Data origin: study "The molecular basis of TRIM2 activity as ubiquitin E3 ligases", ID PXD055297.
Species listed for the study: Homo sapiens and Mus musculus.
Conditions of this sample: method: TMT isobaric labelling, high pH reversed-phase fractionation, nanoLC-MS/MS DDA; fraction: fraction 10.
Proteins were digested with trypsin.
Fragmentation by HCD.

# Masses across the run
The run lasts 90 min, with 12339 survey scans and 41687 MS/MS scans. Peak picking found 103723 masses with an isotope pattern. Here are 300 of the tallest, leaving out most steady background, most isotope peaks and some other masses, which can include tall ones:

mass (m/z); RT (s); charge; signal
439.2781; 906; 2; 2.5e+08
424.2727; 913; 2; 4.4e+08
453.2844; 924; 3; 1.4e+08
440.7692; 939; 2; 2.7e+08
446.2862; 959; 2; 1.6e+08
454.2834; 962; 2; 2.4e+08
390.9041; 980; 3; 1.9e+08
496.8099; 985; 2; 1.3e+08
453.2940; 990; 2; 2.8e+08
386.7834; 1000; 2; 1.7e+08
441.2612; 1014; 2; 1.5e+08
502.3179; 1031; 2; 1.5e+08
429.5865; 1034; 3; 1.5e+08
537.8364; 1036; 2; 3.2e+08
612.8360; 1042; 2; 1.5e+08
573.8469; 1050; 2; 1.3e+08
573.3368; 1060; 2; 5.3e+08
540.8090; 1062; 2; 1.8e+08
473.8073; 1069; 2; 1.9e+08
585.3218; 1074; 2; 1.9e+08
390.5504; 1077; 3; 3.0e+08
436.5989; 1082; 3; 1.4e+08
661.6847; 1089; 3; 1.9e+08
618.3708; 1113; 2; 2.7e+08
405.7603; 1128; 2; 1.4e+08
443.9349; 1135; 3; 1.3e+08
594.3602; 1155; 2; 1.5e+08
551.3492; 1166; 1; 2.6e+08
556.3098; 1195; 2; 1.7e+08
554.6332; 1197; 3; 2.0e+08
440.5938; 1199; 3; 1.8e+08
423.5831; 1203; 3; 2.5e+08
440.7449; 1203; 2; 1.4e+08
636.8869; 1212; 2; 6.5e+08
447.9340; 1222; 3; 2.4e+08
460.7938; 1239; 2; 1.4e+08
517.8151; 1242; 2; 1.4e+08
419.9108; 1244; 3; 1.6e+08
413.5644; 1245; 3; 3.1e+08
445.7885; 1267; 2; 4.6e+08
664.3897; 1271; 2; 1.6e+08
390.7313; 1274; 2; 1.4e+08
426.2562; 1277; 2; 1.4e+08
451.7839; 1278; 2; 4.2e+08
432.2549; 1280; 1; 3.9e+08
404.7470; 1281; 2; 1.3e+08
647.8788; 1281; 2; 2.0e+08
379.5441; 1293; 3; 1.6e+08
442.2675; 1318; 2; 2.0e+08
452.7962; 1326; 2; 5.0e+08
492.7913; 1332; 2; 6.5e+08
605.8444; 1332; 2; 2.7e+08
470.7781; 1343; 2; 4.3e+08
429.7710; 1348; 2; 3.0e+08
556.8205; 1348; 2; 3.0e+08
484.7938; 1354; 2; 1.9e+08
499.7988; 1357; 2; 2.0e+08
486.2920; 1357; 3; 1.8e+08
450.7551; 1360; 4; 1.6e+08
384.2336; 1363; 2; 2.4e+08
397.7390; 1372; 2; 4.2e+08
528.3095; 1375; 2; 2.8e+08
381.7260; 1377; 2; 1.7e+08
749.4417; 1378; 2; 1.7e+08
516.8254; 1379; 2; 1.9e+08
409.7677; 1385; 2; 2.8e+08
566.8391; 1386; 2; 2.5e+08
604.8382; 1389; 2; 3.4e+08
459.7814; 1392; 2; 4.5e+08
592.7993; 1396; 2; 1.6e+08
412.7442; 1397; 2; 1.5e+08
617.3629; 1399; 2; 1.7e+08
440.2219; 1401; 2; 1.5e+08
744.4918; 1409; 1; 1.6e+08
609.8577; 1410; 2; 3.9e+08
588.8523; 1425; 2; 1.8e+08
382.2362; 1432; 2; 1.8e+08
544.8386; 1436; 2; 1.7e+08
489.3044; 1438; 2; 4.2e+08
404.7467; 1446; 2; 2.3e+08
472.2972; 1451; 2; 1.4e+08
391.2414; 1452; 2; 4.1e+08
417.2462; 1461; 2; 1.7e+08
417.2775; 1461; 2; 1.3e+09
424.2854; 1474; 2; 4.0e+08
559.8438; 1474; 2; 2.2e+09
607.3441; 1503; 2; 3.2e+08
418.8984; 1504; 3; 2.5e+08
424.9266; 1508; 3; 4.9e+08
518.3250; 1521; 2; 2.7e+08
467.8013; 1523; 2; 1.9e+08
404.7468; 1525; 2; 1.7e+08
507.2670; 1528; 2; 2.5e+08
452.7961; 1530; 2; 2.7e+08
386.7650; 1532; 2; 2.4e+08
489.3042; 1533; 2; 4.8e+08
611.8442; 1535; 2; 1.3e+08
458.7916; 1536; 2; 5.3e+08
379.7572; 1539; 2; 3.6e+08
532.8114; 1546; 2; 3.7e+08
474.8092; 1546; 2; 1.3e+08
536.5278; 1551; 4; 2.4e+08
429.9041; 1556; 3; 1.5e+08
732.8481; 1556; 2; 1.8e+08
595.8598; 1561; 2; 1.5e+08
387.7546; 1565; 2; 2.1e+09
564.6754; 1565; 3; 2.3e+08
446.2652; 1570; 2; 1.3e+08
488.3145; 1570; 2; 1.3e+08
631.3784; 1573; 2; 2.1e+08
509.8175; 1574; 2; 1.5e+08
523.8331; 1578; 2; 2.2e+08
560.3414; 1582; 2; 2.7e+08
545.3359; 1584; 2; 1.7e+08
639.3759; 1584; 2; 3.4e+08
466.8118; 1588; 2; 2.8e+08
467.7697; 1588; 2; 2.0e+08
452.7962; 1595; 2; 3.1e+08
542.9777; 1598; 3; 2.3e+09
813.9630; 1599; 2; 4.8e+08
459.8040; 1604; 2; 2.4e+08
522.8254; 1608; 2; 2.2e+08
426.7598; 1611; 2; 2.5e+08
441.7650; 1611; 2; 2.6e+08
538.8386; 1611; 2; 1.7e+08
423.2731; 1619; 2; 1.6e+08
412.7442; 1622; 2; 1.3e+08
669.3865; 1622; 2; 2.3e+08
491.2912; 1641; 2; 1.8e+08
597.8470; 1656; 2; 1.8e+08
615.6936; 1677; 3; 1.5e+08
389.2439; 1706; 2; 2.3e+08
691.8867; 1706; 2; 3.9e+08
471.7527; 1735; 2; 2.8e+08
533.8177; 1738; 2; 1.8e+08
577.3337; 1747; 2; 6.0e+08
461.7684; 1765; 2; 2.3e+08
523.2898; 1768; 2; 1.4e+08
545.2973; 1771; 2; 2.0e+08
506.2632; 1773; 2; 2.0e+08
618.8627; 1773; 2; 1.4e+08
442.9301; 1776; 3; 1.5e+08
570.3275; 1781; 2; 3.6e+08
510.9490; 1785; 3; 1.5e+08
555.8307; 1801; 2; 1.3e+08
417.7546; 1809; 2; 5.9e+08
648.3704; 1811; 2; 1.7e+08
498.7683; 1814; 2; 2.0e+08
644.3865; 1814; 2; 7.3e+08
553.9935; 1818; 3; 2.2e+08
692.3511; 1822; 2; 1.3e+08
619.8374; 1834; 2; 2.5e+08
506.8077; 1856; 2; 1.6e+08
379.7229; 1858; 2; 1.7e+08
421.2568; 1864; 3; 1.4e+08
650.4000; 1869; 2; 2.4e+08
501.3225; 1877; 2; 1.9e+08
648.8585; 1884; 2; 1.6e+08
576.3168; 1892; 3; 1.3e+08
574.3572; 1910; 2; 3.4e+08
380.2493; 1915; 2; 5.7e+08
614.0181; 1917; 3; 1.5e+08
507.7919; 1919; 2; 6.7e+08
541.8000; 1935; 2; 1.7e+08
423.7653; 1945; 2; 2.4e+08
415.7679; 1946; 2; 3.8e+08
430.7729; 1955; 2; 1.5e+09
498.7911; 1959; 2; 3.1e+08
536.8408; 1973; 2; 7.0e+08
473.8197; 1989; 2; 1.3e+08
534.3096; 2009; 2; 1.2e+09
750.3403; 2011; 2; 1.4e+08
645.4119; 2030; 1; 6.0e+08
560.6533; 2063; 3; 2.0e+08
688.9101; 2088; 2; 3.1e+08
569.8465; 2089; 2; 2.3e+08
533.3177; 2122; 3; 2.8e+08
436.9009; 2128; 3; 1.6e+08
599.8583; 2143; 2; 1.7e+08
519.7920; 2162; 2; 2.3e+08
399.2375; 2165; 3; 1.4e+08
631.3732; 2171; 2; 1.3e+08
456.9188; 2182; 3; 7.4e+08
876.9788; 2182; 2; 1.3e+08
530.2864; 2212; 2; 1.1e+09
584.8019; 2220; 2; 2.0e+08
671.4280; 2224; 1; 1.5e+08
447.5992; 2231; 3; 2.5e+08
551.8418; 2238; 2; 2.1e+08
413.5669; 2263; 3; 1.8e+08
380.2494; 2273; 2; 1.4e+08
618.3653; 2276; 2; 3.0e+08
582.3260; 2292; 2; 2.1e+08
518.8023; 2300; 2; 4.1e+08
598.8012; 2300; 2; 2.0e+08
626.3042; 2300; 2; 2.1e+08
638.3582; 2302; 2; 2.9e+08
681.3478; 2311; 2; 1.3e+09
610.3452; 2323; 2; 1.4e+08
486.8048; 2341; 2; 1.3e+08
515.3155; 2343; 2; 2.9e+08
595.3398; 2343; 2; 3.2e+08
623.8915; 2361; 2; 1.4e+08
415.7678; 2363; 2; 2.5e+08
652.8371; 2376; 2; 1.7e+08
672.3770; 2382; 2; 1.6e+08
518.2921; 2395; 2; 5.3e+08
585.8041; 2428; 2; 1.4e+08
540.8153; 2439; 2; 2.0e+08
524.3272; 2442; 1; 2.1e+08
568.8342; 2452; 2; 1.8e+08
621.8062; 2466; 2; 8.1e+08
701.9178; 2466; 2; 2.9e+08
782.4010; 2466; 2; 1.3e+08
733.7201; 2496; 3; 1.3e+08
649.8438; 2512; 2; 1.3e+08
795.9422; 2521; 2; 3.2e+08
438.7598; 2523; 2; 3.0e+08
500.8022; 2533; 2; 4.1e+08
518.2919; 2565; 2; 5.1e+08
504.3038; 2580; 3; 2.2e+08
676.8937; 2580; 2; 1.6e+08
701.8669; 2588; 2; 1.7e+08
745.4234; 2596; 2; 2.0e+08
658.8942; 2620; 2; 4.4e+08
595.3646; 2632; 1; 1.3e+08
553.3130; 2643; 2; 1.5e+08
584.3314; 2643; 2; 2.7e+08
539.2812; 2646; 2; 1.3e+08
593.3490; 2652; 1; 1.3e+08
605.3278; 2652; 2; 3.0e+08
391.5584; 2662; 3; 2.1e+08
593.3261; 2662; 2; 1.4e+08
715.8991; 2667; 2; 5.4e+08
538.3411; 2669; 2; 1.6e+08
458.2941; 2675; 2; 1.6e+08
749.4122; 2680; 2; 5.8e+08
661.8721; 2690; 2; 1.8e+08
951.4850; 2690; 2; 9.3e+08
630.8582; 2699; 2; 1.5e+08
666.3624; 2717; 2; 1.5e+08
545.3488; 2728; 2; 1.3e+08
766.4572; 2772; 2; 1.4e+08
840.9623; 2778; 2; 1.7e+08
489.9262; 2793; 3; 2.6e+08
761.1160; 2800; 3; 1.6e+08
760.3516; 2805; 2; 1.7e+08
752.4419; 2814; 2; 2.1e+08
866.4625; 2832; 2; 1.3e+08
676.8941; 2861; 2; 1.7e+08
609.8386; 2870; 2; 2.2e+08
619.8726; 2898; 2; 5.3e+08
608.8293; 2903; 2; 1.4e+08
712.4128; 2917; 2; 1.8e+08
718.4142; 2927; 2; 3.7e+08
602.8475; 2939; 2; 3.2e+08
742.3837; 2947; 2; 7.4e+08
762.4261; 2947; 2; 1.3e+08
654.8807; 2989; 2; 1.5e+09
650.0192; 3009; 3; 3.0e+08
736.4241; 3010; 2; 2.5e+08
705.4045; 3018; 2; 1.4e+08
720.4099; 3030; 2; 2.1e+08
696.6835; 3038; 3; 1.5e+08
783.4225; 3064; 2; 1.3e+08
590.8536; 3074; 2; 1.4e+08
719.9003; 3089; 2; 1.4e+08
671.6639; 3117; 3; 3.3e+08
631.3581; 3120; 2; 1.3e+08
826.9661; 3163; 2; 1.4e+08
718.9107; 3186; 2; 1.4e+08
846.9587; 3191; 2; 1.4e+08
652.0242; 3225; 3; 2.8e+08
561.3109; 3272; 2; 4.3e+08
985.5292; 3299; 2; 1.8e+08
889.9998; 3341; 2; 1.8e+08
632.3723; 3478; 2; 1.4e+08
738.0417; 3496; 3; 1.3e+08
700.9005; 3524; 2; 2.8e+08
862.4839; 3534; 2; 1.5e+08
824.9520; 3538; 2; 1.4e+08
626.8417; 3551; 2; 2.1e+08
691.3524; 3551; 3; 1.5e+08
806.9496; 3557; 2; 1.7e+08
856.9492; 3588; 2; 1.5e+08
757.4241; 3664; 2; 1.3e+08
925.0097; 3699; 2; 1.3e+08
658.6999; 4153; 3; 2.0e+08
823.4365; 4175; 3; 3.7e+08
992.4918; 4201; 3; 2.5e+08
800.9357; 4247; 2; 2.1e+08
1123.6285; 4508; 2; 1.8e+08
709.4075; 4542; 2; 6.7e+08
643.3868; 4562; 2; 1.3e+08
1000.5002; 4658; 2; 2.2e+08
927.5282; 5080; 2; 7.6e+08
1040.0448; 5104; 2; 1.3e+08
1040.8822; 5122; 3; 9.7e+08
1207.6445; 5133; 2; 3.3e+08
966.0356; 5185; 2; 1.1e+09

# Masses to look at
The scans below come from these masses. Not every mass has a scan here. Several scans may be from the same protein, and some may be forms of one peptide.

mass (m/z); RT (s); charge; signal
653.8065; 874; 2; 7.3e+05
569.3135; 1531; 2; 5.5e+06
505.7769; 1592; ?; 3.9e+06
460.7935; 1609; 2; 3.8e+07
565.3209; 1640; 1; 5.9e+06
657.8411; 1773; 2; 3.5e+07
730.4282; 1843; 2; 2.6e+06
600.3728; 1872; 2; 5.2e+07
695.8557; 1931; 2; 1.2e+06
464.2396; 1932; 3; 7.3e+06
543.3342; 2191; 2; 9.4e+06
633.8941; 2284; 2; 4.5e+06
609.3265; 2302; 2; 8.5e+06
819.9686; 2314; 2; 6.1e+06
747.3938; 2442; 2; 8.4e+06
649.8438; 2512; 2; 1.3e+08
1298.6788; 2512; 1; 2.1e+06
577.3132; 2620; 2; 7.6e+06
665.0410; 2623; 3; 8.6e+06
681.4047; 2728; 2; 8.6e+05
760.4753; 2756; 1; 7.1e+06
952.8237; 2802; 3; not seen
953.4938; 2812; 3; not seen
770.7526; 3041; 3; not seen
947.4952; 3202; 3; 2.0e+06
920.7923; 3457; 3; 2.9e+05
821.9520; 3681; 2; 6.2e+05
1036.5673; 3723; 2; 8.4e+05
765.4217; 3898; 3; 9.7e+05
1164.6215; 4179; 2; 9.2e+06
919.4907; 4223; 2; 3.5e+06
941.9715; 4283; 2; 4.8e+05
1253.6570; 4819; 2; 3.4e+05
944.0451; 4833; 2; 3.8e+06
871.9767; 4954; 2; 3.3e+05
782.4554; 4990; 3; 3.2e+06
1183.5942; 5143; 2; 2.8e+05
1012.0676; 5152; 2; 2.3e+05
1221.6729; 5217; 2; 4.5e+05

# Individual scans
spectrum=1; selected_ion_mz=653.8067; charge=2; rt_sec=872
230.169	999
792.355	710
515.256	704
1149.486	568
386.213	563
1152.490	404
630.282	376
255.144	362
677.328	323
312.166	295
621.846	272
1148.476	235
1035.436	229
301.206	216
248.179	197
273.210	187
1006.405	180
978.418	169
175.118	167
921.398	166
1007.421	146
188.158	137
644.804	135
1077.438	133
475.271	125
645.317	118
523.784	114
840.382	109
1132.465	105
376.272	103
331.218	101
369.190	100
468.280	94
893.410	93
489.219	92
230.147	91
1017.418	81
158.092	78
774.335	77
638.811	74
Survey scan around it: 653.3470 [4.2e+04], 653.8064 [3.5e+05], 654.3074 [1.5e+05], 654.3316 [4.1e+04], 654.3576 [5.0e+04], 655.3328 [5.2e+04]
Peptide: [+229.1629]-ASSSDDEGGPR - 0.99
Annotated peaks: whole tag 230.169 | b6 792.355 | y5 515.256 | y4 386.213 | y6 630.282 | y2-17 255.144 | b5 677.328 | y3-17 312.166 | b9 1035.436 | b1 301.206 | a1 273.210 | y10 1006.405 | b8 978.418 | y1 175.118 | b7 921.398 | precursor-18(2+) 644.804 | b3 475.271 | y4-17 369.190 | y1-17 158.092

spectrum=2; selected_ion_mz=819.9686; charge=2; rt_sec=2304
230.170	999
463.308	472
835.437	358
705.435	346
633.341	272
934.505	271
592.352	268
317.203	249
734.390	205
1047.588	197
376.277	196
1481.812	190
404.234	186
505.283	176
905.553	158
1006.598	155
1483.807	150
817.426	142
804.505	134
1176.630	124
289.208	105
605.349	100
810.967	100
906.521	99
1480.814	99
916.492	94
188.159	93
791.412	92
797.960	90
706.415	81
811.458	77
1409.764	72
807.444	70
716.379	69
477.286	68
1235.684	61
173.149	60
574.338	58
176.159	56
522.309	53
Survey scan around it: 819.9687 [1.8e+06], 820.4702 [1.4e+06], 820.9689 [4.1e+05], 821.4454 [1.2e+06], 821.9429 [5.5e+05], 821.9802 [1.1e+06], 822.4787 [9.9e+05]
Peptide: [+229.1629]-SSTQTTVLESK[+229.1629] - 0.99
Annotated peaks: whole tag 230.170 | y2 463.308 | b6 835.437 | y4 705.435 | b4 633.341 | b7 934.505 | y3 592.352 | b1 317.203 | b5 734.390 | b8 1047.588 | y1 376.277 | b2 404.234 | b3 505.283 | y6 905.553 | y7 1006.598 | b6-18 817.426 | y5 804.505 | b9 1176.630 | a1 289.208 | a4 605.349 | precursor-18(2+) 810.967 | b7-18 916.492 | precursor-17(2+) 811.458 | a6 807.444 | b5-18 716.379 | a3 477.286 | y3-18 574.338

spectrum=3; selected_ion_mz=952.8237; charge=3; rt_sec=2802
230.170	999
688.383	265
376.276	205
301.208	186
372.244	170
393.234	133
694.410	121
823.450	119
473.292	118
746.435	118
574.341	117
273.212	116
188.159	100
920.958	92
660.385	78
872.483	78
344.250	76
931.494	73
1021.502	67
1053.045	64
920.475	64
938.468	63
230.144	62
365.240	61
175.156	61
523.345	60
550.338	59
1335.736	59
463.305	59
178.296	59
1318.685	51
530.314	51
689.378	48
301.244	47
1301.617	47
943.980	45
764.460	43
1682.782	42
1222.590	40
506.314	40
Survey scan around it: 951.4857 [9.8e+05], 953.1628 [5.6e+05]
Peptide: [+229.1629]-AATTNPSQGEDLK[+229.1629]M[+15.9949]DEGNFK[+229.1629] - 0.99
Annotated peaks: whole tag 230.170 | b5 688.383 | y1 376.276 | b1 301.208 | b2 372.244 | y4 694.410 | y5 823.450 | b3 473.292 | b4 574.341 | a1 273.212 | a5 660.385 | a2 344.250 | precursor-64(3+) 931.494 | y6-18 920.475 | y2 523.345 | b11 1301.617 | y2-17 506.314

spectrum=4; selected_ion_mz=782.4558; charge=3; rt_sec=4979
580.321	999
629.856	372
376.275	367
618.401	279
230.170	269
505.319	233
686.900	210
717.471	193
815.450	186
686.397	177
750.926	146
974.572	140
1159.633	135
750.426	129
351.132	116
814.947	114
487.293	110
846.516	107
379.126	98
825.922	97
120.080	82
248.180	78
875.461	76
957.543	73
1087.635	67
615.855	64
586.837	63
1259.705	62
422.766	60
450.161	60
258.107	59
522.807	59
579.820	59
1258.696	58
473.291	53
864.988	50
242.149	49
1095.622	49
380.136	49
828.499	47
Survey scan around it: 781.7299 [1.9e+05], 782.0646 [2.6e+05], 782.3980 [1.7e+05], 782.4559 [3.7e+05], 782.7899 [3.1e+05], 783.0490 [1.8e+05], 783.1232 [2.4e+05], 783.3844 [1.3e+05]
Peptide: [+229.1629]-K[+229.1629]QEEADVIQEVLEK[+229.1629] - 0.99
Annotated peaks: b6(2+) 580.321 | b7(2+) 629.856 | y1 376.275 | y3 618.401 | whole tag 230.170 | y2 505.319 | y10(2+) 686.900 | y4 717.471 | b10(2+) M+1 815.450 | b8(2+) 686.397 | b9(2+) M+1 750.926 | y6 974.572 | b6 1159.633 | b9(2+) 750.426 | b10(2+) 814.947 | b4(2+) 487.293 | y5 846.516 | y6-17 957.543 | b7 M+1 1259.705 | b3(2+) 422.766 | internal-QE 258.107 | b5(2+) 522.807 | b7 1258.696 | internal-IQ 242.149 | y5-18 828.499

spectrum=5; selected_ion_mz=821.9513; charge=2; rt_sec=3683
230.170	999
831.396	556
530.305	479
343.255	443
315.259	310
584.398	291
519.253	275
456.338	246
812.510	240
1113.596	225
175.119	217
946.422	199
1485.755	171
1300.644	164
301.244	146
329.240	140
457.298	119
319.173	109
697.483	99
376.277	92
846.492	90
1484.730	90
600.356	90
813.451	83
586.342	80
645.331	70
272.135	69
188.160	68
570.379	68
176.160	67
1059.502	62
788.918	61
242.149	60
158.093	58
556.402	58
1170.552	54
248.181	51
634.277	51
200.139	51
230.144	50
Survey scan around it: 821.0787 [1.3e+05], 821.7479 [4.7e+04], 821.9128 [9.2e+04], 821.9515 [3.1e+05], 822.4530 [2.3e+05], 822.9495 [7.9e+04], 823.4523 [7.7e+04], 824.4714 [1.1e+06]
Peptide: [+229.1629]-ILQIN[+0.9840]GEDIQNR - 0.99
Annotated peaks: whole tag 230.170 | y7 831.396 | y4 530.305 | b1 343.255 | a1 315.259 | b3 584.398 | b2 456.338 | b5 812.510 | b8 1113.596 | y1 175.119 | y8 946.422 | y11 1300.644 | b4 697.483 | y5 645.331 | y2-17 272.135 | y9 1059.502 | internal-LQ 242.149 | y1-17 158.093 | a3 556.402 | y10-17 1170.552

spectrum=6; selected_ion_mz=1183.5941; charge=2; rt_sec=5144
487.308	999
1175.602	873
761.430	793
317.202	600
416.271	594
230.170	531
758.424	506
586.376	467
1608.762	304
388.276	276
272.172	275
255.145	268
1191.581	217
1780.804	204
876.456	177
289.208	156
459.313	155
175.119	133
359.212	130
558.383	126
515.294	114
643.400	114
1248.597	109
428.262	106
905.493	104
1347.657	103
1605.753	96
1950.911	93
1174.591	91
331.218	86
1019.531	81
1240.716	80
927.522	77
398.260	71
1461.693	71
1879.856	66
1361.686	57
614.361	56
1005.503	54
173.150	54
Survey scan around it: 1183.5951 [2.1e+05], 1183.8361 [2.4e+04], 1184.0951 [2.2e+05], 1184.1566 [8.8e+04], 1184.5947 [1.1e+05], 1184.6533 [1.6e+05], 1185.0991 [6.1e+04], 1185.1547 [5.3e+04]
Peptide: [+229.1629]-SVAVGDFNGDGIEDFVSGVPR - 0.99
Annotated peaks: b3 487.308 | y11 1175.602 | y7 761.430 | b1 317.202 | b2 416.271 | whole tag 230.170 | b6 758.424 | b4 586.376 | y15 1608.762 | a2 388.276 | y2 272.172 | y2-17 255.145 | b10 1191.581 | y17 1780.804 | y8 876.456 | a1 289.208 | a3 459.313 | y1 175.119 | a4 558.383 | y5 515.294 | b5 643.400 | b11 1248.597 | y4 428.262 | b7 905.493 | y13 1347.657 | b14 1605.753 | y19 1950.911 | precursor-18(2+) 1174.591 | b8 1019.531 | b2-18 398.260 | y14 1461.693 | b12 1361.686 | y6 614.361 | y9 1005.503

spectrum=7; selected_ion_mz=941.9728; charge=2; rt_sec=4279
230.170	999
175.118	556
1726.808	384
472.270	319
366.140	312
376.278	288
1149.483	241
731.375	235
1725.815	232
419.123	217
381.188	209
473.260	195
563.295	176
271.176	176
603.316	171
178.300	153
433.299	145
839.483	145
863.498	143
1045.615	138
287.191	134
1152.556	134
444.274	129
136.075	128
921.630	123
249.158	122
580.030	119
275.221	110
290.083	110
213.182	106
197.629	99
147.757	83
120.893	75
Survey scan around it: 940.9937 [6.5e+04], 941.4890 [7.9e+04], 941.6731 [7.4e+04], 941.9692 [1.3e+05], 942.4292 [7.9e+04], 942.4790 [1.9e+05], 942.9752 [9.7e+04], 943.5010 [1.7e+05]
Peptide: [+229.1629]-GGQMQC[+57.0215]EELVAYLR - 0.90
Annotated peaks: whole tag 230.170 | y1 175.118 | b3 472.270 | b8 1149.483 | b5 731.375 | internal-C[+57.0215]EE 419.123 | y2-17 271.176 | b4 603.316 | y7 863.498 | b1 287.191 | a3 444.274 | imm Y 136.075

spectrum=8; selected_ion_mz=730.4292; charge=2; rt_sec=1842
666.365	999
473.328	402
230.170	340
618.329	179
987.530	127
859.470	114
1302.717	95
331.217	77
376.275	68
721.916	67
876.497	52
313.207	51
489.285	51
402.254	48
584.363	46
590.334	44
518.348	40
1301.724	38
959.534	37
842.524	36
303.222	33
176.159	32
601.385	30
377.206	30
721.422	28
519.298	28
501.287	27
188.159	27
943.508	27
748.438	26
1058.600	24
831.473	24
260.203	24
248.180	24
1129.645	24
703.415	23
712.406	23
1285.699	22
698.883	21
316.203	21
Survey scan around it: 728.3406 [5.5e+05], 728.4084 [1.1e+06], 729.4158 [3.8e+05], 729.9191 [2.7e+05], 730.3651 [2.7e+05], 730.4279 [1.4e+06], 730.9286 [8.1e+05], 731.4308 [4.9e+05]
Peptide: [+229.1629]-TASELQQPK[+229.1629] - 0.99
Annotated peaks: y2 473.328 | whole tag 230.170 | b4 618.329 | b7 987.530 | b6 859.470 | b1 331.217 | y1 376.275 | precursor-17(2+) 721.916 | b3 489.285 | b2 402.254 | y3-17 584.363 | a4 590.334 | a7 959.534 | y5 842.524 | a1 303.222 | y3 601.385 | precursor-18(2+) 721.422 | y7 1058.600 | a6 831.473 | y8 1129.645

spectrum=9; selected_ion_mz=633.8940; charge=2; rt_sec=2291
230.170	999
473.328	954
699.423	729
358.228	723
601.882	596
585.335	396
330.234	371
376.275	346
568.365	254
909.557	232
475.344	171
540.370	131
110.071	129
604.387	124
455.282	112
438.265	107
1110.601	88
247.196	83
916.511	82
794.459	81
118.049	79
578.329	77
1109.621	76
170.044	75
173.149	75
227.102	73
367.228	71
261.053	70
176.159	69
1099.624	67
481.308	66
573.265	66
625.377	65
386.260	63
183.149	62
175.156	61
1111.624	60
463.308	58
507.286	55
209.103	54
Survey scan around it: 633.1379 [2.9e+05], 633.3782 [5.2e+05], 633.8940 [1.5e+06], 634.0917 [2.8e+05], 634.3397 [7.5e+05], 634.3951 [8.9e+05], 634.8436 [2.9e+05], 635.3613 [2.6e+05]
Peptide: [+229.1629]-QPIPEPK[+229.1629] - 0.95
Annotated peaks: whole tag 230.170 | y2 473.328 | y4 699.423 | b1 358.228 | a1 330.234 | y1 376.275 | b3 568.365 | y6 909.557 | a3 540.370 | b2 455.282 | b5 794.459 | internal-PE 227.102 | precursor-17(2+) 625.377

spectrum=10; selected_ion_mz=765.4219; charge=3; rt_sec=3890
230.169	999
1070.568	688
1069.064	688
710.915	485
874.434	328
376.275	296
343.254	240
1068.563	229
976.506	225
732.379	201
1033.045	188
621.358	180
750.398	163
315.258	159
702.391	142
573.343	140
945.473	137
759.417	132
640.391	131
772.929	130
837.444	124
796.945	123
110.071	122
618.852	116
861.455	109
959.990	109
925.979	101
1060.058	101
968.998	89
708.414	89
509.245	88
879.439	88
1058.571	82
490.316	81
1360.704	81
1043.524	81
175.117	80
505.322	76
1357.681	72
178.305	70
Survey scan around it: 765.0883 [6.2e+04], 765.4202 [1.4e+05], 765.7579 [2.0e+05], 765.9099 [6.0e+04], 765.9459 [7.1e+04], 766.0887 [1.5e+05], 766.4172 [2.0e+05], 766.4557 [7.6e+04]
Peptide: [+229.1629]-LTEEGDALK[+229.1629]EEMNK[+229.1629] - 0.99
Annotated peaks: whole tag 230.169 | y8(2+) 710.915 | b6 874.434 | y1 376.275 | b1 343.254 | y13(2+) 976.506 | y4-18 732.379 | y3 621.358 | y4 750.398 | a1 315.258 | b4 702.391 | b3 573.343 | b7 945.473 | b5 759.417 | b10(2+) 772.929 | b11(2+) 837.444 | y10(2+) 796.945 | y6(2+) 618.852 | y11(2+) 861.455 | b13(2+) 959.990 | y12(2+) 925.979 | b9(2+) 708.414 | y5 879.439 | b8 1058.571 | y2 490.316

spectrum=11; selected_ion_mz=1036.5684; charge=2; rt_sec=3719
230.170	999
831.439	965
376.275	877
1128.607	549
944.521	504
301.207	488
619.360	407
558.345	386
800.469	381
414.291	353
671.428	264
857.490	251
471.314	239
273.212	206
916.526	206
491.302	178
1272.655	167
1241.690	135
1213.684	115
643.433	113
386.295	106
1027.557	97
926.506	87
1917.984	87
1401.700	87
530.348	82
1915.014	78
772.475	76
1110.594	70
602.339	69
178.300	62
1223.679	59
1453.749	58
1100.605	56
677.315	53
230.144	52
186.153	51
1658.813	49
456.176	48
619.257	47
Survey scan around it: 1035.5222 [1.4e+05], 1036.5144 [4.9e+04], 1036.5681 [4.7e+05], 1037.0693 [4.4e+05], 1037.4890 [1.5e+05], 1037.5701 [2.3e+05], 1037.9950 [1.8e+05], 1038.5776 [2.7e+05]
Peptide: [+229.1629]-ALGSLEGSPSLPDQDK[+229.1629] - 0.99
Annotated peaks: whole tag 230.170 | y5 831.439 | y1 376.275 | b10 1128.607 | b8 944.521 | b1 301.207 | y3 619.360 | b4 558.345 | b6 800.469 | b2 414.291 | b5 671.428 | b7 857.490 | b3 471.314 | a1 273.212 | a8 916.526 | y2 491.302 | y10 1272.655 | b11 1241.690 | a5 643.433 | a2 386.295 | precursor-18(2+) 1027.557 | b8-18 926.506 | y11 1401.700 | a4 530.348 | a6 772.475 | b10-18 1110.594 | y3-17 602.339 | b11-18 1223.679 | a10 1100.605

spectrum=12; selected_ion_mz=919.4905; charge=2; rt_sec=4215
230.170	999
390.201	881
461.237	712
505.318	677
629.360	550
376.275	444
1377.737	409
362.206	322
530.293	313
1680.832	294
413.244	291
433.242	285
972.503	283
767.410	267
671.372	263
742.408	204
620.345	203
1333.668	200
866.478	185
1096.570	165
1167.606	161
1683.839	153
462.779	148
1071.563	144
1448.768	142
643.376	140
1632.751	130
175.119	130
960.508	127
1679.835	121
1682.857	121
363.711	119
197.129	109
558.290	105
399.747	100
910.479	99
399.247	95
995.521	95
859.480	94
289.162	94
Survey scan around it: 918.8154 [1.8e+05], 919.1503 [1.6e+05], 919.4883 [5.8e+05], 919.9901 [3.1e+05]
Peptide: [+229.1629]-C[+57.0215]APLATEVFDEK[+229.1629] - 0.99
Annotated peaks: whole tag 230.170 | b1 390.201 | b2 461.237 | y2 505.318 | y1 376.275 | y10 1377.737 | a1 362.206 | a3 530.293 | a2 433.242 | b7 972.503 | y4 767.410 | b4 671.372 | b5 742.408 | y3 620.345 | b10 1333.668 | y5 866.478 | y7 1096.570 | y8 1167.606 | b8 1071.563 | y11 1448.768 | a4 643.376 | b3 558.290 | precursor-18(2+) 910.479 | y6 995.521

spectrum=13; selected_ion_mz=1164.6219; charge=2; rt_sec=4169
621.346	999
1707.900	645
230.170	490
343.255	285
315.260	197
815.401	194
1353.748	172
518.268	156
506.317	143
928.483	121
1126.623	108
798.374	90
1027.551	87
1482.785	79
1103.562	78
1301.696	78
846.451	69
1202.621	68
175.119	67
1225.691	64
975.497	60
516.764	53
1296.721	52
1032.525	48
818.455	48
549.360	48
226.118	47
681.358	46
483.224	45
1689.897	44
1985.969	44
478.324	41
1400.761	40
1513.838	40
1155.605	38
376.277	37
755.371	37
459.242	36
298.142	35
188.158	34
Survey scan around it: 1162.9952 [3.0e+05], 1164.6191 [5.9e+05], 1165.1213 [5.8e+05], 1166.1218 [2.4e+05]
Peptide: [+229.1629]-IYDPQEGAVVVLPAESQQR - 0.99
Annotated peaks: b3 621.346 | y16 1707.900 | whole tag 230.170 | b1 343.255 | a1 315.260 | y7 815.401 | y13 1353.748 | y4 518.268 | b2 506.317 | y8 928.483 | y10 1126.623 | y7-17 798.374 | y9 1027.551 | y14 1482.785 | b8 1103.562 | b10 1301.696 | b5 846.451 | b9 1202.621 | y1 175.119 | y11 1225.691 | b6 975.497 | y12 1296.721 | b7 1032.525 | a5 818.455 | internal-PQ 226.118 | y16-18 1689.897 | y18 1985.969 | a2 478.324 | b11 1400.761 | b12 1513.838 | precursor-18(2+) 1155.605 | internal-PAE 298.142

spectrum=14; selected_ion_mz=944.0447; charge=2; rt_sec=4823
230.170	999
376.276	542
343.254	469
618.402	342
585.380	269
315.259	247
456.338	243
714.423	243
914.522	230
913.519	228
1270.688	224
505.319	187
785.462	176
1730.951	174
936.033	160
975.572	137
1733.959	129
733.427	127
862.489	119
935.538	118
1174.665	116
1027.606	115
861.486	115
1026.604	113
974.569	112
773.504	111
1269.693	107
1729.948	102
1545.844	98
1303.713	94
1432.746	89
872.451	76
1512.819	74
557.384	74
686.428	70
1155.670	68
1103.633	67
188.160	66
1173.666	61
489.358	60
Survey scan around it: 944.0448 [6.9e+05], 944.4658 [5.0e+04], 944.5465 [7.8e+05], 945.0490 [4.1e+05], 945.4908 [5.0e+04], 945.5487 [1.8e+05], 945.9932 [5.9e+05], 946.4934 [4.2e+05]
Peptide: [+229.1629]-LLEEAQLQDLEK[+229.1629] - 0.99
Annotated peaks: whole tag 230.170 | y1 376.276 | b1 343.254 | y3 618.402 | b3 585.380 | a1 315.259 | b2 456.338 | b4 714.423 | b6 M+1 914.522 | b6 913.519 | y2 505.319 | b5 785.462 | precursor-17(2+) M+1 936.033 | y6 M+1 975.572 | y4 733.427 | y5 M+1 862.489 | precursor-17(2+) 935.538 | b7 M+1 1027.606 | y5 861.486 | b7 1026.604 | y6 974.569 | b9 1269.693 | a3 557.384 | a4 686.428 | y8 1173.666

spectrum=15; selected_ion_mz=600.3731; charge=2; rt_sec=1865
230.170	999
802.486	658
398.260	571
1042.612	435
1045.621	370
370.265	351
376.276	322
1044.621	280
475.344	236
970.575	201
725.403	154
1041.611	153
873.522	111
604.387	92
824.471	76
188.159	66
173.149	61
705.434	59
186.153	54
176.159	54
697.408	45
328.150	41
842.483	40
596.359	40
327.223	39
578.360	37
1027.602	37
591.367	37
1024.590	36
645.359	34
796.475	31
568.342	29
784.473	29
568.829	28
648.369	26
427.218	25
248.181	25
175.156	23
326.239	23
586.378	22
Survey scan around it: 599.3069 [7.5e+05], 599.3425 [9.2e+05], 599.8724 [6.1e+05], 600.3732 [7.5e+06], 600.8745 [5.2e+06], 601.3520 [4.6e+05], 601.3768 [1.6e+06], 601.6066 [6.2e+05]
Peptide: [+229.1629]-PAPTEVK[+229.1629] - 0.99
Annotated peaks: whole tag 230.170 | y5 802.486 | b2 398.260 | a2 370.265 | y1 376.276 | y2 475.344 | b5 725.403 | y6 873.522 | y3 604.387 | b6 824.471 | y4 705.434 | a5 697.408 | internal-PTE 328.150 | b4 596.359 | b1 327.223 | precursor-18(2+) 591.367 | a6 796.475 | y5-18 784.473 | internal-PTEV 427.218 | y3-18 586.378

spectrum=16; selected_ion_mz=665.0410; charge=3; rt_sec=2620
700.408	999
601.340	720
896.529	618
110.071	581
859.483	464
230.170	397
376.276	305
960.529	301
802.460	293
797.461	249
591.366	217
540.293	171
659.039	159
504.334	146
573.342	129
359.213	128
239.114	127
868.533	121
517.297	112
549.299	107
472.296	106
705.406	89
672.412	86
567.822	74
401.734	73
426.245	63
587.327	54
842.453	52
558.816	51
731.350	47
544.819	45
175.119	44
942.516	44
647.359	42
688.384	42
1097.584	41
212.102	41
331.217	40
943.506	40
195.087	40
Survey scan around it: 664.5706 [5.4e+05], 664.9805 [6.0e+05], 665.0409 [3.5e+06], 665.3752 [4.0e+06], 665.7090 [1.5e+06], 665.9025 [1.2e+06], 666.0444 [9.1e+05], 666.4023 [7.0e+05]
Peptide: [+229.1629]-ELEVPVHTGPNSQK[+229.1629] - 0.99
Annotated peaks: b4 700.408 | b3 601.340 | b6 896.529 | imm H 110.071 | y6 859.483 | whole tag 230.170 | y1 376.276 | y7 960.529 | y5 802.460 | b5 797.461 | y3 591.366 | y8-18(2+) 540.293 | precursor-18(3+) 659.039 | y2 504.334 | a3 573.342 | b1 359.213 | internal-HT 239.114 | a6 868.533 | b7(2+) 517.297 | y8(2+) 549.299 | b2 472.296 | y4 705.406 | a4 672.412 | b8(2+) 567.822 | y5(2+) 401.734 | b9-18(2+) 587.327 | y6-17 842.453 | b8-18(2+) 558.816 | y7-18 942.516 | y10(2+) 647.359 | y4-17 688.384 | y8 1097.584 | internal-PN 212.102 | a1 331.217 | y7-17 943.506

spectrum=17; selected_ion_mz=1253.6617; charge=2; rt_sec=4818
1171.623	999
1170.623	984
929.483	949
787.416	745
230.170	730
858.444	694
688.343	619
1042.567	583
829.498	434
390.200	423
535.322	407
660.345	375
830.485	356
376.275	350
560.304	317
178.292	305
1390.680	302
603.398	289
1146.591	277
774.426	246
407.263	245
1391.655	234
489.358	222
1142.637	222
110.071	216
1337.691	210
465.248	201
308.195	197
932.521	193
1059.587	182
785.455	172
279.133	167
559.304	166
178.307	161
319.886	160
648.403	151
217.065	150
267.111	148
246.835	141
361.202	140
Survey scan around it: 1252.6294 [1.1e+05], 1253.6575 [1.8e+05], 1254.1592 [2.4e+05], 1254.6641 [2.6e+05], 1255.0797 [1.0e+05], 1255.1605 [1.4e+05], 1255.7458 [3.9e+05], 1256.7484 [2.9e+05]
Peptide: [+229.1629]-C[+57.0215]LGTLGTVDEDLSSPENLK[+229.1629] - 0.99
Annotated peaks: whole tag 230.170 | y14-17(2+) 858.444 | y5 829.498 | b1 390.200 | y1 376.275 | b3 560.304 | b11 1390.680 | y3 603.398 | b9 1146.591 | b5 774.426 | y2 489.358 | b7 932.521

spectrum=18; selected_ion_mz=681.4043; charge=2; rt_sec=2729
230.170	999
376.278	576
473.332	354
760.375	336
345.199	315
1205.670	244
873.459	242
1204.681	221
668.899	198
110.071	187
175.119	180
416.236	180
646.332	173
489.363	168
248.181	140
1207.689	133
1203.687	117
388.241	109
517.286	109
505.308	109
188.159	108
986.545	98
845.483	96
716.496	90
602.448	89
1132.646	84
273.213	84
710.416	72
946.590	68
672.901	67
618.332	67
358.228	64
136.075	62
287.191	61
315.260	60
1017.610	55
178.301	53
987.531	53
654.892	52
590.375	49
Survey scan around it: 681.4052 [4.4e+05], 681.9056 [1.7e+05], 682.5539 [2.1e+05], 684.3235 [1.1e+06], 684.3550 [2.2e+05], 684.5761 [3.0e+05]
Peptide: [+229.1629]-DATENLIK[+229.1629] - 0.99
Annotated peaks: whole tag 230.170 | y1 376.278 | b5 760.375 | b1 345.199 | b6 873.459 | b2 416.236 | b4 646.332 | y2 489.363 | a2 388.241 | b3 517.286 | b7 986.545 | y4 716.496 | y3 602.448 | y6 946.590 | precursor-17(2+) 672.901 | a4 618.332 | y7 1017.610

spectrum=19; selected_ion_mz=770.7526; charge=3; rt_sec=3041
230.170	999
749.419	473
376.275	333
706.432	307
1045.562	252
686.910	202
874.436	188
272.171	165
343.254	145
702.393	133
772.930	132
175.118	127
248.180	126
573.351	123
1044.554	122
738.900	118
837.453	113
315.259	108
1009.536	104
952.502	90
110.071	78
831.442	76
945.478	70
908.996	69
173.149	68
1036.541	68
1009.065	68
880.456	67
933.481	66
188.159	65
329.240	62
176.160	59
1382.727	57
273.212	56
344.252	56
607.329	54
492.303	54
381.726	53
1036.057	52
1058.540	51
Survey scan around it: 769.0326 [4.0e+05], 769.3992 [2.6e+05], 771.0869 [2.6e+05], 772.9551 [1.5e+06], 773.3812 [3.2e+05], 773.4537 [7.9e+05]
Compared with scan 10, this peptide measures about 15.99 Da heavier. Shared peaks include scan 10's b1, b3, b4, b6, b7, b10(2+), b11(2+) and y1.
Peptide: [+229.1629]-LTEEGDALK[+229.1629]EEM[+15.9949]NK[+229.1629] - 0.99
Annotated peaks: whole tag 230.170 | precursor-64(3+) 749.419 | y1 376.275 | b6 874.436 | b1 343.254 | b4 702.393 | b10(2+) 772.930 | b3 573.351 | b11(2+) 837.453 | a1 315.259 | y5-64 831.442 | b7 945.478 | b8 1058.540

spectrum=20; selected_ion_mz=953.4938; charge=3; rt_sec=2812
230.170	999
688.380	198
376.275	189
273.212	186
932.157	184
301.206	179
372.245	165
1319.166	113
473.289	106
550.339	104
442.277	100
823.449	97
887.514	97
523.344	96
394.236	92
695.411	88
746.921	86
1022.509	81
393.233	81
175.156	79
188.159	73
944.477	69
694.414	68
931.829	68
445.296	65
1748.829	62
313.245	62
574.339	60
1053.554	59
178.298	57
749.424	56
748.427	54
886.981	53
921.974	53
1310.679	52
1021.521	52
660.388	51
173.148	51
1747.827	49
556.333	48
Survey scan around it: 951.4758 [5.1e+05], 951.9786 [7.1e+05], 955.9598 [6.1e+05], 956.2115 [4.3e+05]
Peptide: [+229.1629]-AATTNPSQGEDLK[+229.1629]M[+15.9949]DEGNFK[+229.1629] at M+2 - 0.85 or none of these - 0.15
Annotated peaks: whole tag 230.170 | b5 688.380 | y1 376.275 | a1 273.212 | b1 301.206 | b2 372.245 | b3 473.289 | y5 823.449 | y2 523.344 | y4 M+1 695.411 | y4 694.414 | a3 445.296 | b4 574.339 | a5 660.388 | b4-18 556.333

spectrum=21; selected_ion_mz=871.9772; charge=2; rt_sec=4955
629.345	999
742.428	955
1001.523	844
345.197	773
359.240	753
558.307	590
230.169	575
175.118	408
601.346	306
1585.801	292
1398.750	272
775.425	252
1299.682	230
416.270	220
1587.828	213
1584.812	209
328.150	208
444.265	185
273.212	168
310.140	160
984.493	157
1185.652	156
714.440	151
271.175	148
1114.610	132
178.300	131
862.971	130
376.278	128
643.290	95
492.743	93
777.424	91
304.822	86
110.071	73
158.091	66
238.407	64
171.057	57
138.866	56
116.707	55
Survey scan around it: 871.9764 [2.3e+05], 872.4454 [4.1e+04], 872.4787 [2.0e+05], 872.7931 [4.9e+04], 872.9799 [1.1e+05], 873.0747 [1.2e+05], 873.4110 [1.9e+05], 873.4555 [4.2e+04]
Peptide: [+229.1629]-DVNALPETLSDALR - 0.99
Annotated peaks: b4 629.345 | b5 742.428 | y9 1001.523 | b1 345.197 | y3 359.240 | b3 558.307 | whole tag 230.169 | y1 175.118 | a4 601.346 | y13 1398.750 | y7 775.425 | y12 1299.682 | a2 416.270 | internal-PET 328.150 | b2 444.265 | internal-PET-18 310.140 | y9-17 984.493 | y11 1185.652 | y2-17 271.175 | y10 1114.610 | precursor-18(2+) 862.971 | internal-PETLSD 643.290 | y1-17 158.091

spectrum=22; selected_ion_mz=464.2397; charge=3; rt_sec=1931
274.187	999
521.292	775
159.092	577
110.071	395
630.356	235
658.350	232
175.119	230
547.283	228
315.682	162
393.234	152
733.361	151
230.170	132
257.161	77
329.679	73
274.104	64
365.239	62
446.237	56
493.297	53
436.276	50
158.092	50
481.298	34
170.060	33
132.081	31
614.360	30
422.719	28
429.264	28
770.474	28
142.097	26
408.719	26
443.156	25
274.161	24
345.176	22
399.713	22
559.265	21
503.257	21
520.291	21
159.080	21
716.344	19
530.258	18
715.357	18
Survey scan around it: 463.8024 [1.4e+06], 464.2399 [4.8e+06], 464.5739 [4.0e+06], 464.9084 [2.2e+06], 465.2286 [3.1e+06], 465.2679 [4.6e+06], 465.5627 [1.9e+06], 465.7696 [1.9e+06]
Peptide: [+229.1629]-YAGHWTGDVR - 0.99
Annotated peaks: y2 274.187 | b3 521.292 | imm W 159.092 | imm H 110.071 | a4 630.356 | b4 658.350 | y1 175.119 | y5 547.283 | b1 393.234 | y6 733.361 | whole tag 230.170 | y2-17 257.161 | b4(2+) 329.679 | internal-TGD 274.104 | a1 365.239 | y4 446.237 | a3 493.297 | a2 436.276 | y1-17 158.092 | b5(2+) 422.719 | b8(2+) 559.265 | y5-17 530.258 | y6-18 715.357

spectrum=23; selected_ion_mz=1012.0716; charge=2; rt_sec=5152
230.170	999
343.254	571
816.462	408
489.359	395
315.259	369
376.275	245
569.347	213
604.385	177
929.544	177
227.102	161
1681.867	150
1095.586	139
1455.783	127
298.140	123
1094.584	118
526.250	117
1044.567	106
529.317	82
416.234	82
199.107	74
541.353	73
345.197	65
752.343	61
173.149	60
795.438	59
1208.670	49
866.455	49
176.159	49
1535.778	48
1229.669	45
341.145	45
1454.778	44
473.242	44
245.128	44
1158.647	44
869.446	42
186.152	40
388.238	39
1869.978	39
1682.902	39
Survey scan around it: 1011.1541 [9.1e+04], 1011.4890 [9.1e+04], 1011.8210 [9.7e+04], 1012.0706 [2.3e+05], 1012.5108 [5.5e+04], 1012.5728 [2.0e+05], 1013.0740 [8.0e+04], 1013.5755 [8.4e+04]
Peptide: [+229.1629]-LPEPEALDLPDDLK[+229.1629] - 0.99
Annotated peaks: whole tag 230.170 | b1 343.254 | y5 816.462 | y2 489.359 | a1 315.259 | y1 376.275 | b3 569.347 | y3 604.385 | y6 929.544 | internal-PE 227.102 | b8 M+1 1095.586 | internal-PEA 298.140 | b8 1094.584 | internal-PEALD 526.250 | y7 1044.567 | internal-PE-28 199.107 | a3 541.353 | b5 795.438 | y11 1454.778

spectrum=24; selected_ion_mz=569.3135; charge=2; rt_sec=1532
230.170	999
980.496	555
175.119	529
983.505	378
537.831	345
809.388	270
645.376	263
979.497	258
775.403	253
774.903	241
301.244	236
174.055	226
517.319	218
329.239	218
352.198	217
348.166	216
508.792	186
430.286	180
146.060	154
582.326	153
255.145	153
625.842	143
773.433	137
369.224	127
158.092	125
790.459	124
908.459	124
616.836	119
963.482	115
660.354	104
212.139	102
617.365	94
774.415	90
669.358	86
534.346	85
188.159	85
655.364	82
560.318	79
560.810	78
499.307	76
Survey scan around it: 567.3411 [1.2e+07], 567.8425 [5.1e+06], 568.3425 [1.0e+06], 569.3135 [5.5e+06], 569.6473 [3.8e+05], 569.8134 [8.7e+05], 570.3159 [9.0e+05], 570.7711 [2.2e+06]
Peptide: [+229.1629]-VTSQQW[+3.9949]R - 0.90
Annotated peaks: whole tag 230.170 | y1 175.119 | y6 809.388 | b4 645.376 | a1 301.244 | b3 517.319 | b1 329.239 | y2-17 348.166 | b2 430.286 | b5 773.433 | y1-17 158.092 | b3-18 499.307

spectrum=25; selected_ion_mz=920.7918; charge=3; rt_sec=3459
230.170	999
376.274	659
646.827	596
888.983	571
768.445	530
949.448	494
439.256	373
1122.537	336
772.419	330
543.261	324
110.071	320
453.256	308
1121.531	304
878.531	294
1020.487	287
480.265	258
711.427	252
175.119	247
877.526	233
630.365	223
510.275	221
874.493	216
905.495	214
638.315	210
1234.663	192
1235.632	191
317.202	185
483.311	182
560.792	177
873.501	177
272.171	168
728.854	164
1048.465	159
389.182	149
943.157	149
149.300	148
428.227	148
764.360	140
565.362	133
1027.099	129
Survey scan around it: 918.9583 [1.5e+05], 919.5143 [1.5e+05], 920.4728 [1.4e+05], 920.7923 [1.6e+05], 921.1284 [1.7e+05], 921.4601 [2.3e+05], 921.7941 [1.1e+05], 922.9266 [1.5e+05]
Peptide: [+229.1629]-GPVLDGHNTGDYALTAGTTAMNAQR - 0.90
Annotated peaks: whole tag 230.170 | b11(2+) 646.827 | b6 768.445 | y9 949.448 | y11 M+1 1122.537 | imm H 110.071 | b7(2+) 453.256 | y11 1121.531 | y10 1020.487 | b5 711.427 | y1 175.119 | b8(2+) 510.275 | b7 905.495 | b11-17(2+) 638.315 | b3 483.311 | b9(2+) 560.792

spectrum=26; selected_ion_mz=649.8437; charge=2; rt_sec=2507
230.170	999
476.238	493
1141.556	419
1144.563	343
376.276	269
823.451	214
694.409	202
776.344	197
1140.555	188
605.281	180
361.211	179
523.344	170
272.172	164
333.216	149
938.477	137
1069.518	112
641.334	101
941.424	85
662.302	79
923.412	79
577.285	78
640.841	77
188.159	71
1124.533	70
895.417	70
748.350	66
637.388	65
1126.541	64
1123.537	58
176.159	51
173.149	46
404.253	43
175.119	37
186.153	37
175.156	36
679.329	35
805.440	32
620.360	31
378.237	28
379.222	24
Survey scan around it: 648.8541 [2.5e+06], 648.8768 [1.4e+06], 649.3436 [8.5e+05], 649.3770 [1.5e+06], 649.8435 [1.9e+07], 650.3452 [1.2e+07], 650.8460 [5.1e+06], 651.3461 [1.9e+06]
Against scan 3, the neutral mass is about 1557.78 Da lighter. Shared peaks include scan 3's y1, y2, y4 and y5.
Peptide: [+229.1629]-MDEGNFK[+229.1629] - 0.99
Annotated peaks: whole tag 230.170 | b2 476.238 | y1 376.276 | y5 823.451 | y4 694.409 | b5 776.344 | b3 605.281 | b1 361.211 | y2 523.344 | a1 333.216 | y6 938.477 | precursor-17(2+) 641.334 | b4 662.302 | b6 923.412 | a3 577.285 | precursor-18(2+) 640.841 | a6 895.417 | a5 748.350 | y3 637.388 | y5-18 805.440 | y3-17 620.360

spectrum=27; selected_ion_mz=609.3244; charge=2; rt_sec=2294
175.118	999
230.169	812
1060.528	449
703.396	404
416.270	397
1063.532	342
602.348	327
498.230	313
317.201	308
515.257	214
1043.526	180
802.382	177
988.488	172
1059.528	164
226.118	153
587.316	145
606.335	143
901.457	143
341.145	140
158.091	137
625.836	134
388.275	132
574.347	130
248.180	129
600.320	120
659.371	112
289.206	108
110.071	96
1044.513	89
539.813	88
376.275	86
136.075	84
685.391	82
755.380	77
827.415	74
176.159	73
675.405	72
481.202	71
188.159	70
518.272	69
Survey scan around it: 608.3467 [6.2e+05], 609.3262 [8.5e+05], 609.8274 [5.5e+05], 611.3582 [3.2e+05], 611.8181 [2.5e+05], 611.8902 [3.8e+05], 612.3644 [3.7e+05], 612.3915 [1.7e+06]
Peptide: [+229.1629]-SVWTPQDR - 0.95
Annotated peaks: y1 175.118 | whole tag 230.169 | b4 703.396 | b2 416.270 | b3 602.348 | y4-17 498.230 | b1 317.201 | y4 515.257 | b7 1043.526 | y6 802.382 | internal-PQ 226.118 | y7 901.457 | internal-PQD 341.145 | y1-17 158.091 | a2 388.275 | a3 574.347 | precursor-18(2+) 600.320 | a1 289.206 | b4-18 685.391 | a4 675.405

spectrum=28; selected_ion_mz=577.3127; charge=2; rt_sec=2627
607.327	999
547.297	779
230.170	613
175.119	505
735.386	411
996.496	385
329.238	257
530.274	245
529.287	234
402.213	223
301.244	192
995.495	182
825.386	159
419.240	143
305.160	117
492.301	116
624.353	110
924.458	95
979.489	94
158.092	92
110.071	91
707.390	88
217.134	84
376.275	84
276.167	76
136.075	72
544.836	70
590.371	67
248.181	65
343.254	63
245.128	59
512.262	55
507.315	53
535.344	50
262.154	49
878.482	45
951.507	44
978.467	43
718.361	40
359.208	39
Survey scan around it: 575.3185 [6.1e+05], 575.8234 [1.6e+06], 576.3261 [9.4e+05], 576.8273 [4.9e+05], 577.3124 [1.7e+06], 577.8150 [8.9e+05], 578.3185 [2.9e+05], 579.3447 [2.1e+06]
Peptide: [+229.1629]-VYDQPFR - 0.98
Annotated peaks: b3 607.327 | y4 547.297 | whole tag 230.170 | y1 175.119 | b4 735.386 | b1 329.238 | y4-17 530.274 | y4-18 529.287 | y3-17 402.213 | a1 301.244 | y6 825.386 | y3 419.240 | y2-17 305.160 | b2 492.301 | y1-17 158.092 | a4 707.390 | internal-PF-28 217.134 | imm Y 136.075 | internal-PF 245.128 | b4-17 718.361

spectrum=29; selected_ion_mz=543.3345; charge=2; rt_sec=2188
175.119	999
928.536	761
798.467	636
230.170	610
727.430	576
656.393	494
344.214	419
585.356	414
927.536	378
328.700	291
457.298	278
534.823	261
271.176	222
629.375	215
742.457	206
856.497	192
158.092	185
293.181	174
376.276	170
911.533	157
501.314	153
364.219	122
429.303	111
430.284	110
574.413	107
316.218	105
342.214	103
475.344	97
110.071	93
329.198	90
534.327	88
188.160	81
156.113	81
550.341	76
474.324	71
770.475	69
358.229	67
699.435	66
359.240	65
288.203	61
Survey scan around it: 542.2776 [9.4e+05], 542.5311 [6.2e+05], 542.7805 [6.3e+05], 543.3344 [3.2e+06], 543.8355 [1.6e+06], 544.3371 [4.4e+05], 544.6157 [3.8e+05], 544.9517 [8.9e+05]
Peptide: [+229.1629]-NLQAAALR - 0.99
Annotated peaks: y1 175.119 | b6 798.467 | whole tag 230.170 | b5 727.430 | b4 656.393 | b1 344.214 | b3 585.356 | b2 457.298 | precursor-17(2+) 534.823 | y2-17 271.176 | y6 629.375 | y7 742.457 | y1-17 158.092 | y5 501.314 | a2 429.303 | a1 316.218 | y3-17 342.214 | precursor-18(2+) 534.327 | a6 770.475 | a5 699.435 | y3 359.240 | y2 288.203

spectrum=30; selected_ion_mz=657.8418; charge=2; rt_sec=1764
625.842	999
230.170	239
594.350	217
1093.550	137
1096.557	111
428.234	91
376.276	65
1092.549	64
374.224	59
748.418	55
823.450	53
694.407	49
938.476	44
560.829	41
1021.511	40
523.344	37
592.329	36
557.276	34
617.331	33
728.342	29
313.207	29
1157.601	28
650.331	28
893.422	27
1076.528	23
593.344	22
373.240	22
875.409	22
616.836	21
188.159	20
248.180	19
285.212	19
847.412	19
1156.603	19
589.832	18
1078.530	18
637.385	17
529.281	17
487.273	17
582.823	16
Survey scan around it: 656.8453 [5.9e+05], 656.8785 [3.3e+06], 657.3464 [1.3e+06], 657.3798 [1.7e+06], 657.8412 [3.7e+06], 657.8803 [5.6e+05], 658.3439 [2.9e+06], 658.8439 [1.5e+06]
Against scan 26, the neutral mass is about 16.00 Da heavier. The peaks in common include scan 26's y1, y2, y3, y4, y5 and y6.
Peptide: [+229.1629]-M[+15.9949]DEGNFK[+229.1629] - 0.90
Annotated peaks: precursor-64(2+) 625.842 | whole tag 230.170 | b2-64 428.234 | y1 376.276 | y5 823.450 | y4 694.407 | y6 938.476 | y2 523.344 | b3-64 557.276 | b5-64 728.342 | b6-64 875.409 | y3 637.385

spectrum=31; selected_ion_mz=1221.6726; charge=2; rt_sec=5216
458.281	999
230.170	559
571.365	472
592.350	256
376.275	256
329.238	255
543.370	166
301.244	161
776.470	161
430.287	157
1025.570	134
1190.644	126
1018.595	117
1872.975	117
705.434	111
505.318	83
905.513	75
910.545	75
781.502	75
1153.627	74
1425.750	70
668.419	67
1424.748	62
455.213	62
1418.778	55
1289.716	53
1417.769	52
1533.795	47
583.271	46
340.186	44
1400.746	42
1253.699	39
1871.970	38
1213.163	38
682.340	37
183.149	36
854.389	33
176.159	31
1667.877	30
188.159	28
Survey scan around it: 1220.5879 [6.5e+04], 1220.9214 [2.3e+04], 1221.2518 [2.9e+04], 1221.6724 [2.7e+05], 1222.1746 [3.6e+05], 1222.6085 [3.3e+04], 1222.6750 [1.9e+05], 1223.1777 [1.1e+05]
Peptide: [+229.1629]-VELPLEDQVGDLEALSEK[+229.1629] - 0.99
Annotated peaks: b2 458.281 | whole tag 230.170 | b3 571.365 | y3 592.350 | y1 376.275 | b1 329.238 | a3 543.370 | a1 301.244 | y5 776.470 | a2 430.287 | b7 1025.570 | y9 1190.644 | y7 1018.595 | y4 705.434 | y2 505.318 | y6 905.513 | b6 910.545 | b5 781.502 | b8 1153.627 | b11 M+1 1425.750 | b4 668.419 | b11 1424.748 | internal-PLED 455.213 | y11 M+1 1418.778 | y10 1289.716 | y11 1417.769 | internal-PLEDQ 583.271 | internal-ELP 340.186 | y11-17 1400.746 | y15 1871.970 | precursor-17(2+) 1213.163 | internal-PLEDQV 682.340

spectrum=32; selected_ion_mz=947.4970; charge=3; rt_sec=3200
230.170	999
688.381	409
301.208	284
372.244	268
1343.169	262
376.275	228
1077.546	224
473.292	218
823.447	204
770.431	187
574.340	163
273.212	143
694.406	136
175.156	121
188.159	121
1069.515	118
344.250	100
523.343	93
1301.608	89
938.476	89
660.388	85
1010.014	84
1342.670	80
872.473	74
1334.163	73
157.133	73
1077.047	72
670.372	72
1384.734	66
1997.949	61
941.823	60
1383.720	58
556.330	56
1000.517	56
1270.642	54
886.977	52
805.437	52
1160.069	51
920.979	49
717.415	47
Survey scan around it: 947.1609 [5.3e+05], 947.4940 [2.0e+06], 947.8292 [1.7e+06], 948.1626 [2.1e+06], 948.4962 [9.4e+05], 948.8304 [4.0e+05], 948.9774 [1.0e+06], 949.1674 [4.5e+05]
Against scan 3, this peptide measures about 15.98 Da lighter. The peaks in common include scan 3's b3, b4, b5, b11, y1, y2, y4 and y5.
Peptide: [+229.1629]-AATTNPSQGEDLK[+229.1629]MDEGNFK[+229.1629] - 0.99
Annotated peaks: whole tag 230.170 | b5 688.381 | b1 301.208 | b2 372.244 | y1 376.275 | b3 473.292 | y5 823.447 | y9(2+) 770.431 | b4 574.340 | a1 273.212 | y4 694.406 | y7 1069.515 | a2 344.250 | y2 523.343 | b11 1301.608 | y6 938.476 | a5 660.388 | b7 872.473 | y15(2+) 1077.047 | b5-18 670.372 | precursor-17(3+) 941.823 | b4-18 556.330 | b8 1000.517 | y19(2+) 1270.642 | y5-18 805.437 | y12(2+) 920.979 | internal-DLK[+229.1629]M 717.415

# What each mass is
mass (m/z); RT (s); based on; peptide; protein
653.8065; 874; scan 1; [+229.1629]-ASSSDDEGGPR; Akap12
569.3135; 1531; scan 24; [+229.1629]-VTSQQW[+3.9949]R; Tex10
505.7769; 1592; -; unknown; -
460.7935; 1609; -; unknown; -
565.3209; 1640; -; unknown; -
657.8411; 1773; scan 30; [+229.1629]-M[+15.9949]DEGNFK[+229.1629]; Ncam1
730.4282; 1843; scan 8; [+229.1629]-TASELQQPK[+229.1629]; Pdzrn4
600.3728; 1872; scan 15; [+229.1629]-PAPTEVK[+229.1629]; Ncam1
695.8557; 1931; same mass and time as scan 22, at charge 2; [+229.1629]-YAGHWTGDVR; Gaa
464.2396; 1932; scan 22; [+229.1629]-YAGHWTGDVR; Gaa
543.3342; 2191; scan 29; [+229.1629]-NLQAAALR; Tex10
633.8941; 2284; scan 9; [+229.1629]-QPIPEPK[+229.1629]; Mdn1
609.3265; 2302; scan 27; [+229.1629]-SVWTPQDR; Mdn1
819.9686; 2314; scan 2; [+229.1629]-SSTQTTVLESK[+229.1629]; Mdn1
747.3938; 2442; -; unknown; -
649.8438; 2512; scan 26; [+229.1629]-MDEGNFK[+229.1629]; Ncam1
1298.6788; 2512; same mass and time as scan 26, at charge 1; [+229.1629]-MDEGNFK[+229.1629]; Ncam1
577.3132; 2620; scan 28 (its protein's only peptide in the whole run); [+229.1629]-VYDQPFR; Stn1 (rests on one peptide)
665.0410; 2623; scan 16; [+229.1629]-ELEVPVHTGPNSQK[+229.1629]; Akap12
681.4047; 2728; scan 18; [+229.1629]-DATENLIK[+229.1629]; Tex10
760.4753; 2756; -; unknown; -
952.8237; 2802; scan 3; [+229.1629]-AATTNPSQGEDLK[+229.1629]M[+15.9949]DEGNFK[+229.1629]; Ncam1
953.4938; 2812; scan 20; [+229.1629]-AATTNPSQGEDLK[+229.1629]M[+15.9949]DEGNFK[+229.1629] at M+2; Ncam1
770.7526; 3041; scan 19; [+229.1629]-LTEEGDALK[+229.1629]EEM[+15.9949]NK[+229.1629]; Akap12
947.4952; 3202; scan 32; [+229.1629]-AATTNPSQGEDLK[+229.1629]MDEGNFK[+229.1629]; Ncam1
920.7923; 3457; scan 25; [+229.1629]-GPVLDGHNTGDYALTAGTTAMNAQR; Mdn1
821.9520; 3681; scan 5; [+229.1629]-ILQIN[+0.9840]GEDIQNR; Pdzrn4
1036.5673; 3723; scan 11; [+229.1629]-ALGSLEGSPSLPDQDK[+229.1629]; Akap12
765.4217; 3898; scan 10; [+229.1629]-LTEEGDALK[+229.1629]EEMNK[+229.1629]; Akap12
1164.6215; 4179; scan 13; [+229.1629]-IYDPQEGAVVVLPAESQQR; Tex10
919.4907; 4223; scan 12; [+229.1629]-C[+57.0215]APLATEVFDEK[+229.1629]; Akap12
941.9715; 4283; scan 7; [+229.1629]-GGQMQC[+57.0215]EELVAYLR; Itgav
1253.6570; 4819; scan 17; [+229.1629]-C[+57.0215]LGTLGTVDEDLSSPENLK[+229.1629]; Tex10
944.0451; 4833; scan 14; [+229.1629]-LLEEAQLQDLEK[+229.1629]; Mdn1
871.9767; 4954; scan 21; [+229.1629]-DVNALPETLSDALR; Mdn1
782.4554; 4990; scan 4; [+229.1629]-K[+229.1629]QEEADVIQEVLEK[+229.1629]; Mdn1
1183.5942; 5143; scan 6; [+229.1629]-SVAVGDFNGDGIEDFVSGVPR; Itgav
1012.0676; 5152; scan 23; [+229.1629]-LPEPEALDLPDDLK[+229.1629]; Mdn1
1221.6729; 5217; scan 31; [+229.1629]-VELPLEDQVGDLEALSEK[+229.1629]; Akap12

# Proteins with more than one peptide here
- Scans 1, 10, 11, 12, 16, 19 and 31: 6 peptides of A-kinase anchor protein 12 (Akap12, Q9WTQ5). These scans cover residues 356-385, 681-691, 1251-1264, 1348-1363 and 1653-1666 of its 1684 residues.
- Scans 2, 4, 9, 14, 21, 23, 25 and 27: 8 peptides of Midasin (Mdn1, A2ANY6). These scans cover residues 34-41, 222-233, 1021-1027, 1308-1321, 1345-1355, 1709-1733, 4863-4876 and 5564-5577 of its 5589 residues.
- Scans 3, 15, 20, 26, 30 and 32: 3 peptides of Neural cell adhesion molecule 1 (Ncam1, P13595). These scans cover residues 1010-1029 and 1093-1099 of its 1115 residues.
- Scans 5 and 8: 2 peptides of PDZ domain containing RING finger 4 (Pdzrn4, E9PUZ9). These scans cover residues 434-445 and 503-511 of its 1014 residues.
- Scans 6 and 7: 2 peptides of Integrin alpha-V (Itgav, P43406). These scans cover residues 255-275 and 560-573 of its 1044 residues.
- Scans 13, 17, 18, 24 and 29: 5 peptides of Testis-expressed protein 10 (Tex10, Q3URQ0). These scans cover residues 218-224, 299-317, 496-503 and 590-616 of its 928 residues.